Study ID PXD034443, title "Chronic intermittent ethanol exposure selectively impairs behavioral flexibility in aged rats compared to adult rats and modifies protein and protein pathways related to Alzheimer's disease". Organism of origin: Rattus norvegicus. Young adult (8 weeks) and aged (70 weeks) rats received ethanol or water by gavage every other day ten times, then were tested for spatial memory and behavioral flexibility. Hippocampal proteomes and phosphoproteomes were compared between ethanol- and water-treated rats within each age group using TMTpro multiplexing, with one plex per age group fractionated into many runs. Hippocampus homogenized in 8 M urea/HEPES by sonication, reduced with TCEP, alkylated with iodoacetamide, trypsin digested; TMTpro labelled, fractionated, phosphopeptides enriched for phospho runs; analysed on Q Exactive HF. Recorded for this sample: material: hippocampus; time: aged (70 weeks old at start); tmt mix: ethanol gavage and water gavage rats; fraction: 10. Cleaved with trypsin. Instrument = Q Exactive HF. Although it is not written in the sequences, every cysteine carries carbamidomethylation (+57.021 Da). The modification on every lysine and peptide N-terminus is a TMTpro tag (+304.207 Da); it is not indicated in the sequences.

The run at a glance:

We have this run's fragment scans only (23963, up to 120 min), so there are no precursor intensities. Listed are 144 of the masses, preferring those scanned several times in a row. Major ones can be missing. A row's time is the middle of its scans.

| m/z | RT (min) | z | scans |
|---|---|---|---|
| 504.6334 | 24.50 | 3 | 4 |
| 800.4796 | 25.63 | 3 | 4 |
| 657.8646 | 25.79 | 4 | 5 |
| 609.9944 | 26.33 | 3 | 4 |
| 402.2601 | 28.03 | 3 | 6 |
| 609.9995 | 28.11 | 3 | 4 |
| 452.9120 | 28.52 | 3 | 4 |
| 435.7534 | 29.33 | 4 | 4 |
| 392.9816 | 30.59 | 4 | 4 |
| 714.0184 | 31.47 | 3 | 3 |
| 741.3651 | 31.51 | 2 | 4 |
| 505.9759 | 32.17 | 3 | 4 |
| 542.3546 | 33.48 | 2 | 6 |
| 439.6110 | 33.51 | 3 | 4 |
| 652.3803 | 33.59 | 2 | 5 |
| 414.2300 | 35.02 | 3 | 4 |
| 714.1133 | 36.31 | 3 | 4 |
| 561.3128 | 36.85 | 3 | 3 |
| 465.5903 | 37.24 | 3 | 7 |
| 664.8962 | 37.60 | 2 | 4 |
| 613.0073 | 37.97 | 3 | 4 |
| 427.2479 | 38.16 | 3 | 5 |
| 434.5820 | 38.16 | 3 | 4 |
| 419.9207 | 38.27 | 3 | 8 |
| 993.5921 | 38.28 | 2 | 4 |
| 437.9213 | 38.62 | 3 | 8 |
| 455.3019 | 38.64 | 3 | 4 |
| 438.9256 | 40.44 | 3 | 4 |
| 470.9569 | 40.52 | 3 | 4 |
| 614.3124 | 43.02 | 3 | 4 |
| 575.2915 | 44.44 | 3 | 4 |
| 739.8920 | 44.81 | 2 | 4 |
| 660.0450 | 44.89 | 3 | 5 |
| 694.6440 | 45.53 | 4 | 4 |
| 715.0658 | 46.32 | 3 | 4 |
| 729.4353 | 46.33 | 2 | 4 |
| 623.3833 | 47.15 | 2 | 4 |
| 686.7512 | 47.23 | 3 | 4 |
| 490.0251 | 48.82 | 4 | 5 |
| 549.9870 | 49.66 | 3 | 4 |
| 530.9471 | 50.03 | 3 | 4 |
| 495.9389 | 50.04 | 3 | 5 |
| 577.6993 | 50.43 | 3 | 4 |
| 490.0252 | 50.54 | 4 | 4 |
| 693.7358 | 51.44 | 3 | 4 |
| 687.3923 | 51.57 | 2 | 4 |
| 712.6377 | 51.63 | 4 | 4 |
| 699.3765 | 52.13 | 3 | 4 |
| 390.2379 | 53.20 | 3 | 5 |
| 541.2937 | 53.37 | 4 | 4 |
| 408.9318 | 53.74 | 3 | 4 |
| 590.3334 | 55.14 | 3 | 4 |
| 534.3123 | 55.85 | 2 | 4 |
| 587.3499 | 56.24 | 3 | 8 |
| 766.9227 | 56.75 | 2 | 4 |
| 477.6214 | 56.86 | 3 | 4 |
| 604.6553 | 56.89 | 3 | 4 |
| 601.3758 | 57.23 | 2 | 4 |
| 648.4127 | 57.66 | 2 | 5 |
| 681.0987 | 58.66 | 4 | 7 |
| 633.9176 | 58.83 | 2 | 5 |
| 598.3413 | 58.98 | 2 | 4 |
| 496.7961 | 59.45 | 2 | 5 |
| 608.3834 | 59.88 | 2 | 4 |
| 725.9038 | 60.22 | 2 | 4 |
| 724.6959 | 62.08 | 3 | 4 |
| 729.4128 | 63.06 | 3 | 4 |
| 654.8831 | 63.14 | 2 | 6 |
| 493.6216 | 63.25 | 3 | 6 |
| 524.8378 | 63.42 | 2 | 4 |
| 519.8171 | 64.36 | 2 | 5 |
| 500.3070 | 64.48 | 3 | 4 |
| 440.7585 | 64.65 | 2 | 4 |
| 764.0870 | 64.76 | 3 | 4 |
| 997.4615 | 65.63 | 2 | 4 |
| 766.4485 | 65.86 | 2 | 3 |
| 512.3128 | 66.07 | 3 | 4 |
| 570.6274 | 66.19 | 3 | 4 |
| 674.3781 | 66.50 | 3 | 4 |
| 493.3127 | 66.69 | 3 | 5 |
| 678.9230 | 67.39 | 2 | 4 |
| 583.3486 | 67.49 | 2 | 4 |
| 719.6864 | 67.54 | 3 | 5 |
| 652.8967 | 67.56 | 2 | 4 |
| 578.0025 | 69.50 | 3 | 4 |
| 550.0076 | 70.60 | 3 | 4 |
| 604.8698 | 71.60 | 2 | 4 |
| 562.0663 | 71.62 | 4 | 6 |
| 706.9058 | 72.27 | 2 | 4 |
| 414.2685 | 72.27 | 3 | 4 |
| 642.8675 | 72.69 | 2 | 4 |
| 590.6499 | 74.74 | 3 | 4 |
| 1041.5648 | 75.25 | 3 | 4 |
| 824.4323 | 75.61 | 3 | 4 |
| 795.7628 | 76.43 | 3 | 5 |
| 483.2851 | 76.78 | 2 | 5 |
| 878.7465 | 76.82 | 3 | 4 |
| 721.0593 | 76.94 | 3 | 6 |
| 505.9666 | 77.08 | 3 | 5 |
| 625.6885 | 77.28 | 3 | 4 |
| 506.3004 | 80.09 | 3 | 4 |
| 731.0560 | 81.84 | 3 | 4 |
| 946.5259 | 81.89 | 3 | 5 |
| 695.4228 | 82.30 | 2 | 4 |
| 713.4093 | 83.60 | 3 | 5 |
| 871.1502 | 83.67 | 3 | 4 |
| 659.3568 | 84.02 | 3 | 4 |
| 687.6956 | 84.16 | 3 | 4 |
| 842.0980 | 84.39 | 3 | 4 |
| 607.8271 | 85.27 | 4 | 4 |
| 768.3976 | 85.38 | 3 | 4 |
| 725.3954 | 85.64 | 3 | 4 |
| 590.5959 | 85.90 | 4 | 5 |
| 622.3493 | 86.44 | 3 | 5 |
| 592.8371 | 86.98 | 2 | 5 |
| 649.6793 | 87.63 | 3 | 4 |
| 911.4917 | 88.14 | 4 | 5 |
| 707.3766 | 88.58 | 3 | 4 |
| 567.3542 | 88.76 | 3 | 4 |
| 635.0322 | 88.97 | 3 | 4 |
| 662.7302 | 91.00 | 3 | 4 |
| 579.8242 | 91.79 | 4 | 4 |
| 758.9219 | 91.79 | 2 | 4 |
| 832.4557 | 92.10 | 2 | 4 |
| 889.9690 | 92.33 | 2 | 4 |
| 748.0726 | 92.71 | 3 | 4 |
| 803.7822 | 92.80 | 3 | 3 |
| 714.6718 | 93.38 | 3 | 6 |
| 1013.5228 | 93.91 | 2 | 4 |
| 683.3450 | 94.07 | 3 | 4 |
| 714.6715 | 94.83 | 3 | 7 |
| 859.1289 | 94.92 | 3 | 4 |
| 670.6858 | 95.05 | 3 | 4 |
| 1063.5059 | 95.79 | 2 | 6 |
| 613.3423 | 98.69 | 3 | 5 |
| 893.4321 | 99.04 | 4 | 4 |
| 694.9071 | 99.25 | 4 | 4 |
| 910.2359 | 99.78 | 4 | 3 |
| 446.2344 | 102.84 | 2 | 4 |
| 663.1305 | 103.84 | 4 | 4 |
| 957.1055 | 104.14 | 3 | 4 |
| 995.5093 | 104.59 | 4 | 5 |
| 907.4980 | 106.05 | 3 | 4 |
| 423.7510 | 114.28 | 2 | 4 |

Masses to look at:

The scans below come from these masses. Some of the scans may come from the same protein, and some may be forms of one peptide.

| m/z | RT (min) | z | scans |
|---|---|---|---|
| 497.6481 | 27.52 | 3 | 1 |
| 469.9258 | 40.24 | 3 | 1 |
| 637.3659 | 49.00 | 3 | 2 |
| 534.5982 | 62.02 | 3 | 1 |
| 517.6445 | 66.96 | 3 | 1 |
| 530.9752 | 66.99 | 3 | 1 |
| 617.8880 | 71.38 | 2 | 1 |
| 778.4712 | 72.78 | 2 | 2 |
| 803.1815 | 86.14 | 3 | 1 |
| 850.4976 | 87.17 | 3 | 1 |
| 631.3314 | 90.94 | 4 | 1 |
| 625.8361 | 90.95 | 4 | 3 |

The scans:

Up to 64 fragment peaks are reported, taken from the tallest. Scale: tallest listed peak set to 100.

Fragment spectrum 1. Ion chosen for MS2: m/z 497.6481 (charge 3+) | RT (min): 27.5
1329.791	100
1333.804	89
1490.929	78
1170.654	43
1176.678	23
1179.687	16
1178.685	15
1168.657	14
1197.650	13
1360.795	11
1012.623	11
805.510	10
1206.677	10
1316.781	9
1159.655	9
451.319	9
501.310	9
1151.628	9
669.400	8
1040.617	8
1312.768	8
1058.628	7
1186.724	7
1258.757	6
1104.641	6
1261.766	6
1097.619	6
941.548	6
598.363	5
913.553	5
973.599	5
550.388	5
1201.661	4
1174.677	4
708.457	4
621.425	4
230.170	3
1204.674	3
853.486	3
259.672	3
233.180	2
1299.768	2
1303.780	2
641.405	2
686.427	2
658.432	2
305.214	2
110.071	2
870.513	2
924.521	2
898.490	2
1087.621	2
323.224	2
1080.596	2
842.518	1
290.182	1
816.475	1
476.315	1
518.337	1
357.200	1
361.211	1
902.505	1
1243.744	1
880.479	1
Plausible peptides:
1. GRPAPSAVK: fairly high
Source protein: Heterochromatin protein 1-binding protein 3 (Hp1bp3, Q6P747)
Matched peaks: 451.319 (y1) | 550.388 (y2) | 621.425 (y3) | 708.457 (y4) | 805.510 (y5) | 973.599 (y7) | 518.337 (b2) | 259.672 (b2(2+)) | 686.427 (b4) | 870.513 (b6) | 941.548 (b7) | 1040.617 (b8) | 501.310 (b2-NH3) | 598.363 (b3-NH3) | 669.400 (b4-NH3) | 853.486 (b6-NH3) | 924.521 (b7-NH3) | 658.432 (a4) | 842.518 (a6) | 913.553 (a7) | 1012.623 (a8) | 1490.929 (precursor) | 305.214 (cleaved tag)

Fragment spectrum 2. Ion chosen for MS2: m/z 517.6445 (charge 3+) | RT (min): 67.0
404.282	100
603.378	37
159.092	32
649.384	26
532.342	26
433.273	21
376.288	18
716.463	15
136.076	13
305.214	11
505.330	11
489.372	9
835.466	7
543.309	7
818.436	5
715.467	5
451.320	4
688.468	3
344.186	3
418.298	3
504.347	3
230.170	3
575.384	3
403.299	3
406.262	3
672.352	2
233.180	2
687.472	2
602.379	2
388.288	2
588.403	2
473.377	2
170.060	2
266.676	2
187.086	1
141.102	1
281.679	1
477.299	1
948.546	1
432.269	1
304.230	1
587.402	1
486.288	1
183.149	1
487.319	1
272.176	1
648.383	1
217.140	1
Plausible peptides:
1. QVALWDT[Dehydrated]K: low
2. QVALWD[Dehydrated]TK: very low
Source protein: Coronin-1A (Coro1a, Q91ZN1)
Matched peaks, taking the likeliest candidate: 451.320 (y1) | 649.384 (y3) | 835.466 (y4) | 948.546 (y5) | 433.273 (b1) | 532.342 (b2) | 603.378 (b3) | 716.463 (b4) | 818.436 (y4-NH3) | 504.347 (a2) | 575.384 (a3) | 688.468 (a4) | 159.092 (imm(W)) | 305.214 (cleaved tag)

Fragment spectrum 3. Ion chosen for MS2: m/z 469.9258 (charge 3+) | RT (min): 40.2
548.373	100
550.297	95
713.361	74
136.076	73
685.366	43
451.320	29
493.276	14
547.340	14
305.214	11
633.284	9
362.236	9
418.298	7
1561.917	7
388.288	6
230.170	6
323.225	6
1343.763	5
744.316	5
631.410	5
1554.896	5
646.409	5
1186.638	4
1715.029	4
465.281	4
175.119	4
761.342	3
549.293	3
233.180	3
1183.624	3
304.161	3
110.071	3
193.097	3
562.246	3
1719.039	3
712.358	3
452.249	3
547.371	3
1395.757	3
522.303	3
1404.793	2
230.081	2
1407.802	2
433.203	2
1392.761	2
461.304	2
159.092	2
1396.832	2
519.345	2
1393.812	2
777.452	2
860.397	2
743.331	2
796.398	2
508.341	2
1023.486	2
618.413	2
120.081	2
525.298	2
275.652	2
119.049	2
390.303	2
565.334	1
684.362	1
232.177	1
Plausible peptides:
1. GMGYM[Oxidation]PK: high
Source protein: Coronin-1A (Coro1a, Q91ZN1)
Matched peaks: 451.320 (y1) | 548.373 (y2) | 362.236 (b1) | 493.276 (b2) | 550.297 (b3) | 713.361 (b4) | 860.397 (b5) | 631.410 (y3-CH4SO) | 796.398 (b5-CH4SO) | 465.281 (a2) | 522.303 (a3) | 685.366 (a4) | 136.076 (imm(Y)) | 305.214 (cleaved tag)

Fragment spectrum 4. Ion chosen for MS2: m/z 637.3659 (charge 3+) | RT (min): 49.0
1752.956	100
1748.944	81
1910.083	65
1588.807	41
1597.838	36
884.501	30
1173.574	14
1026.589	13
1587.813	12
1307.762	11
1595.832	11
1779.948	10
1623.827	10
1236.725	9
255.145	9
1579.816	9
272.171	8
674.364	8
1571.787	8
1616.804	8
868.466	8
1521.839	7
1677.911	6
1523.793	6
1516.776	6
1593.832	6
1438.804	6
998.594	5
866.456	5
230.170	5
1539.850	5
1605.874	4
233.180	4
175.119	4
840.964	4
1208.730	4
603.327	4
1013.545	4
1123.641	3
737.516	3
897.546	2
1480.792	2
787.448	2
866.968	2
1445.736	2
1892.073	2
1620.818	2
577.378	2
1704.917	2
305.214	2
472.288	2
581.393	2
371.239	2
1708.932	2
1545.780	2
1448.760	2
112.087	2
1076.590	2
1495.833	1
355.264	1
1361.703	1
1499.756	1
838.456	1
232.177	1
Plausible peptides:
1. KCEPIAMTVPR: high
Source protein: Coronin-1A (Coro1a, Q91ZN1)
Matched peaks: 175.119 (y1) | 272.171 (y2) | 371.239 (y3) | 472.288 (y4) | 603.327 (y5) | 674.364 (y6) | 787.448 (y7) | 884.501 (y8) | 1013.545 (y9) | 1173.574 (y10) | 737.516 (b1) | 897.546 (b2) | 1026.589 (b3) | 1123.641 (b4) | 1236.725 (b5) | 1307.762 (b6) | 1438.804 (b7) | 1539.850 (b8) | 255.145 (y2-NH3) | 1521.839 (b8-H2O) | 998.594 (a3) | 1208.730 (a5) | 1910.083 (precursor) | 112.087 (imm(R-NH3)) | 305.214 (cleaved tag)

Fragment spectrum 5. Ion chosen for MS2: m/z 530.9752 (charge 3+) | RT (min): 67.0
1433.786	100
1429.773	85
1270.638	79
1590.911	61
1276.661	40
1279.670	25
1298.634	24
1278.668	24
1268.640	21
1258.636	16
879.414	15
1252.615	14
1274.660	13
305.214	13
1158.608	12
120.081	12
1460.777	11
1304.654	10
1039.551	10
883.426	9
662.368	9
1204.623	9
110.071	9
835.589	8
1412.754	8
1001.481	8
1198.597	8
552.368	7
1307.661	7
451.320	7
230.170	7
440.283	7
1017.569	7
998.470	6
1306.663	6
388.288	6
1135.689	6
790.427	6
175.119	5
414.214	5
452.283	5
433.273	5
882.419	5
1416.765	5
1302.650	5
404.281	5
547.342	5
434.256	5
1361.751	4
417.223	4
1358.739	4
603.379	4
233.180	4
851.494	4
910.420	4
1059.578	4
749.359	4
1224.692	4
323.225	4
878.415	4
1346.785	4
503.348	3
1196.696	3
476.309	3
Plausible peptides:
1. QVALWDTK with a sodium ion in place of a proton (+21.982 Da); the site is not settled: low
Source protein: Coronin-1A (Coro1a, Q91ZN1), if the peptide is right
Matched peaks: 451.320 (y1) | 552.368 (y2) | 1059.578 (y6) | 433.273 (b1) | 603.379 (b3) | 1039.551 (b6) | 1590.911 (precursor) | 305.214 (cleaved tag)

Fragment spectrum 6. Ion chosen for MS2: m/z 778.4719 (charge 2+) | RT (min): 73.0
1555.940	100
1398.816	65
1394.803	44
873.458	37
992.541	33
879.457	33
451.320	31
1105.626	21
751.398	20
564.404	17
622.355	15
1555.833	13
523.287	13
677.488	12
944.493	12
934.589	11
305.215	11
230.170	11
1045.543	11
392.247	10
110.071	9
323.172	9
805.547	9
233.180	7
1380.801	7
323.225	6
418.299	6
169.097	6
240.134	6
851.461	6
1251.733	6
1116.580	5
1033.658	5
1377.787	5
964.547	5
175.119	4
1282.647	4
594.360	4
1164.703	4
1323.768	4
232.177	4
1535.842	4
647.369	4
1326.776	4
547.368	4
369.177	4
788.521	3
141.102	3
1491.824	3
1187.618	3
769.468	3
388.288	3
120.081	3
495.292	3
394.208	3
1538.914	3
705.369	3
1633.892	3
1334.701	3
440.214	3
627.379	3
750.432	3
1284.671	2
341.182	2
Plausible peptides:
1. SMVEQLIK: high
Source protein: Ecm29 proteasome adaptor and scaffold (Ecpas, A0A8I6A123)
Matched peaks: 451.320 (y1) | 564.404 (y2) | 677.488 (y3) | 805.547 (y4) | 934.589 (y5) | 1033.658 (y6) | 1164.703 (y7) | 392.247 (b1) | 523.287 (b2) | 622.355 (b3) | 751.398 (b4) | 879.457 (b5) | 992.541 (b6) | 1105.626 (b7) | 788.521 (y4-NH3) | 495.292 (a2) | 594.360 (a3) | 851.461 (a5) | 964.547 (a6) | 769.468 (precursor-H2O(2+)) | 1555.940 (precursor) | 305.215 (cleaved tag)

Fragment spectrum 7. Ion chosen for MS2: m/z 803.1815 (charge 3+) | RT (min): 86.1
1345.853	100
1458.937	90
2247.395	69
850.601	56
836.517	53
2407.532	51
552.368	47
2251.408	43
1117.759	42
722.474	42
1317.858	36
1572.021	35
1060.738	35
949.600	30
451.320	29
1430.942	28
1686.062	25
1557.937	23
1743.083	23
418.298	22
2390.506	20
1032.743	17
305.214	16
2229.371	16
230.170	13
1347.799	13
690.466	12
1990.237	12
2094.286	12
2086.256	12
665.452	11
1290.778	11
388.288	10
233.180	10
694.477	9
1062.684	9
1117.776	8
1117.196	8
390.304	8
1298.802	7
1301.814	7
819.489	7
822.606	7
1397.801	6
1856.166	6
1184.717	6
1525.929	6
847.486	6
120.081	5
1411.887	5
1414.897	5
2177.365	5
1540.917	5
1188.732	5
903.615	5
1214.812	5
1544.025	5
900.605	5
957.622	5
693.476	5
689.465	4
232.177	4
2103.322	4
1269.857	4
Plausible peptides:
1. IKPLGPMLLNGLTK: high
Source protein: Ecm29 proteasome adaptor and scaffold (Ecpas, A0A8I6A123)
Matched peaks: 451.320 (y1) | 552.368 (y2) | 665.452 (y3) | 722.474 (y4) | 836.517 (y5) | 949.600 (y6) | 1062.684 (y7) | 1290.778 (y9) | 1347.799 (y10) | 1557.937 (y12) | 1990.237 (y13) | 418.298 (b1) | 850.601 (b2) | 1060.738 (b4) | 1117.759 (b5) | 1214.812 (b6) | 1345.853 (b7) | 1458.937 (b8) | 1572.021 (b9) | 1686.062 (b10) | 1743.083 (b11) | 1856.166 (b12) | 819.489 (y5-NH3) | 1540.917 (y12-NH3) | 390.304 (a1) | 822.606 (a2) | 1032.743 (a4) | 1317.858 (a7) | 1430.942 (a8) | 1544.025 (a9) | 2407.532 (precursor) | 305.214 (cleaved tag)

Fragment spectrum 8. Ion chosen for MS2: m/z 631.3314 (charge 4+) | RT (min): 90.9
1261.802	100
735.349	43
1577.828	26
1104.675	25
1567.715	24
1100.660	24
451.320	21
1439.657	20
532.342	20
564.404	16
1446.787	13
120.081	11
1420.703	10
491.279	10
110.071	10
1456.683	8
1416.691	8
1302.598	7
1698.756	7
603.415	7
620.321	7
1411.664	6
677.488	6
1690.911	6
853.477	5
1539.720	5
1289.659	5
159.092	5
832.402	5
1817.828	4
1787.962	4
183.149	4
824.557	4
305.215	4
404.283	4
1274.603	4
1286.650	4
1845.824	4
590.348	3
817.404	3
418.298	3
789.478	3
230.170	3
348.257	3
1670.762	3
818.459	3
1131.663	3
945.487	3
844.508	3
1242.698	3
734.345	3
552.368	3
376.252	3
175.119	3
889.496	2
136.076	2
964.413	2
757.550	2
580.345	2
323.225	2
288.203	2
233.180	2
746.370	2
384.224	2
Plausible peptides: no peptide assigned

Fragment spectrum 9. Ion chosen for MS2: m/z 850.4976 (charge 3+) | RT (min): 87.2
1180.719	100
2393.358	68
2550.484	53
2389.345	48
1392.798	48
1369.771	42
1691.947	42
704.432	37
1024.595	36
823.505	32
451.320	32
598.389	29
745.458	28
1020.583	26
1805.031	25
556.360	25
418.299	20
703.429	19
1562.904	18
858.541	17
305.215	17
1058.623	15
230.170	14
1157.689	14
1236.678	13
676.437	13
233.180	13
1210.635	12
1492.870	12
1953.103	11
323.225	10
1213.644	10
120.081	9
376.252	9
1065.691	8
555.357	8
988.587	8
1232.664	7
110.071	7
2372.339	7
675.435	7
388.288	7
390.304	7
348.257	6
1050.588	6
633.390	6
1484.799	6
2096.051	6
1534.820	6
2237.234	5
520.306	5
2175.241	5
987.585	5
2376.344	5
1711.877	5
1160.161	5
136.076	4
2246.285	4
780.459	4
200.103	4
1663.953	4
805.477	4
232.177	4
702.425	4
Plausible peptides:
1. AGSLKDPDVAELFFK: high
Source protein: Isoform 2 of Serine/threonine-protein kinase TAO2 (Taok2, Q9JLS3-2) (or a close relative)
Matched peaks: 451.320 (y1) | 598.389 (y2) | 745.458 (y3) | 858.541 (y4) | 987.585 (y5) | 1058.623 (y6) | 1157.689 (y7) | 1369.771 (y9) | 1484.799 (y10) | 376.252 (b1) | 520.306 (b3) | 633.390 (b4) | 1065.691 (b5) | 1180.719 (b6) | 1392.798 (b8) | 1562.904 (b10) | 1691.947 (b11) | 1805.031 (b12) | 348.257 (a1) | 1663.953 (a11) | 120.081 (imm(F)) | 305.215 (cleaved tag)

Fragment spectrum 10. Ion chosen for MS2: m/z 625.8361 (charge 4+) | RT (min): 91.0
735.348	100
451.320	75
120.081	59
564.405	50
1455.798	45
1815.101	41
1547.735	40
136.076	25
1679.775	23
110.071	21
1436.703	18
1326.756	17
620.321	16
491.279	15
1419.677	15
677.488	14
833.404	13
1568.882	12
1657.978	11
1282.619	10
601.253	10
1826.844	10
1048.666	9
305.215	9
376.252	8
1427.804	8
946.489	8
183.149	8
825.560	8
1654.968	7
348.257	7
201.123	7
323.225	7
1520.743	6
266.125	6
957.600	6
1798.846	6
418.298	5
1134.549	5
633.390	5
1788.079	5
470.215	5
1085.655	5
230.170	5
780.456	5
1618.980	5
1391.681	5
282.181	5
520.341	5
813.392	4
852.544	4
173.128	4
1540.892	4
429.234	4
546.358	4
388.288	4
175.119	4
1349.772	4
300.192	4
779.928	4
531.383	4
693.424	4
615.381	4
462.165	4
Plausible peptides:
1. ADEDPIMGFHQMFLLK: fairly high
Source protein: Nuclear transport factor 2 (Nutf2, P61972)
Matched peaks: 451.320 (y1) | 564.405 (y2) | 677.488 (y3) | 376.252 (b1) | 491.279 (b2) | 620.321 (b3) | 735.348 (b4) | 348.257 (a1) | 266.125 (HQ internal) | 470.215 (GFHQ internal) | 110.071 (imm(H)) | 120.081 (imm(F)) | 305.215 (cleaved tag)

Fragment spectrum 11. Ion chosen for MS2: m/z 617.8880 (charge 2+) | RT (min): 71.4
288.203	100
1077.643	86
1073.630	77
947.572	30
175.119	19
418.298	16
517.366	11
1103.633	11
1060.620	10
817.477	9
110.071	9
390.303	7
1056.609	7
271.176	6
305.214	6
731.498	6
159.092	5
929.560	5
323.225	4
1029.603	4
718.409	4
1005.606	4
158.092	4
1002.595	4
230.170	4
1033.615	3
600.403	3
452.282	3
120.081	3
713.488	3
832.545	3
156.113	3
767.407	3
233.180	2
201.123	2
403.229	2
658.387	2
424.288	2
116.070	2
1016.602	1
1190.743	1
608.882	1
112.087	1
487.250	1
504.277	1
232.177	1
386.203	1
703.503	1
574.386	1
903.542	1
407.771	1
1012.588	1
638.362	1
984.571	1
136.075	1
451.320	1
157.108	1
Plausible peptides:
1. IVTITDLR: high
Source protein: STAM-binding protein (Stambp, Q8R424)
Matched peaks: 175.119 (y1) | 288.203 (y2) | 403.229 (y3) | 504.277 (y4) | 718.409 (y6) | 817.477 (y7) | 418.298 (b1) | 517.366 (b2) | 731.498 (b4) | 832.545 (b5) | 947.572 (b6) | 157.108 (y1-H2O) | 158.092 (y1-NH3) | 271.176 (y2-NH3) | 386.203 (y3-NH3) | 487.250 (y4-NH3) | 600.403 (b3-H2O) | 713.488 (b4-H2O) | 929.560 (b6-H2O) | 390.303 (a1) | 703.503 (a4) | 608.882 (precursor-H2O(2+)) | 201.123 (VT internal) | 112.087 (imm(R-NH3)) | 305.214 (cleaved tag)

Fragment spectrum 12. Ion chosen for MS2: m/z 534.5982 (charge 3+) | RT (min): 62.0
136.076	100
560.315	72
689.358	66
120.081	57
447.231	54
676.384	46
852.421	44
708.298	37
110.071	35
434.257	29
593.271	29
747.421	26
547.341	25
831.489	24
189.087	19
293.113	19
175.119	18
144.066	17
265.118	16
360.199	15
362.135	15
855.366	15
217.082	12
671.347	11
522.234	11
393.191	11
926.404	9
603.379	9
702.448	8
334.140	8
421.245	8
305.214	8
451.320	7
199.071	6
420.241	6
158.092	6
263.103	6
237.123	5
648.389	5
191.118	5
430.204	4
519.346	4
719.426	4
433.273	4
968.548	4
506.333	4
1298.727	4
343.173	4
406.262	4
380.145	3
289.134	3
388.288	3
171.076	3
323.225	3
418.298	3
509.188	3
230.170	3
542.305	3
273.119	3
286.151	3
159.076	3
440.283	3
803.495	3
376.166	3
Plausible peptides:
1. EIEAFDAESMR: high
Source protein: Isoform 2 of Serine/threonine-protein kinase TAO2 (Taok2, Q9JLS3-2) (or a close relative)
Matched peaks: 175.119 (y1) | 393.191 (y3) | 522.234 (y4) | 593.271 (y5) | 708.298 (y6) | 855.366 (y7) | 926.404 (y8) | 434.257 (b1) | 547.341 (b2) | 676.384 (b3) | 747.421 (b4) | 158.092 (y1-NH3) | 289.134 (y2-NH3) | 376.166 (y3-NH3) | 406.262 (a1) | 519.346 (a2) | 648.389 (a3) | 719.426 (a4) | 334.140 (AFD internal) | 120.081 (imm(F)) | 305.214 (cleaved tag)

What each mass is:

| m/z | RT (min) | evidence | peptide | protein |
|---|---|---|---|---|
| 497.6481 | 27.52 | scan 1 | GRPAPSAVK | Hp1bp3 |
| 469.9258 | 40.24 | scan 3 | GMGYM[Oxidation]PK | Coro1a |
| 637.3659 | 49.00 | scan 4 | KCEPIAMTVPR | Coro1a |
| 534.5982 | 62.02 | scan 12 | EIEAFDAESMR | Taok2 (or a close relative) |
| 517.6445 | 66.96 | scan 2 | QVALWDT[Dehydrated]K (site uncertain) | Coro1a |
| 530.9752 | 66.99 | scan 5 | QVALWDTK + a sodium ion in place of a proton (+21.982 Da) (site open) (only a guess) | Coro1a, if the peptide is right |
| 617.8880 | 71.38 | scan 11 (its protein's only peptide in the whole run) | IVTITDLR | Stambp (rests on one peptide) |
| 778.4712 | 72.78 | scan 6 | SMVEQLIK | Ecpas |
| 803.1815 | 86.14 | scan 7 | IKPLGPMLLNGLTK | Ecpas |
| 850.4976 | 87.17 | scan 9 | AGSLKDPDVAELFFK | Taok2 (or a close relative) |
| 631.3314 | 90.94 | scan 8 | not assigned | - |
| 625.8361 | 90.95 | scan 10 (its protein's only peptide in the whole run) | ADEDPIMGFHQMFLLK | Nutf2 (rests on one peptide) |

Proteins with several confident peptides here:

- Scans 2, 3 and 4: 3 peptides of Coronin-1A (Coro1a, Q91ZN1). These scans cover residues 246-253, 318-324 and 344-354 of its 461 residues. Scan 5 may belong here too.
- Scans 6 and 7: 2 peptides of Ecm29 proteasome adaptor and scaffold (Ecpas, A0A8I6A123). These scans cover residues 430-443 and 770-777 of its 1884 residues.
- Scans 9 and 12: 2 peptides of Isoform 2 of Serine/threonine-protein kinase TAO2 (Taok2, Q9JLS3-2). These scans cover residues 7-21 and 910-920 of its 1056 residues. Each could also come from a close relative.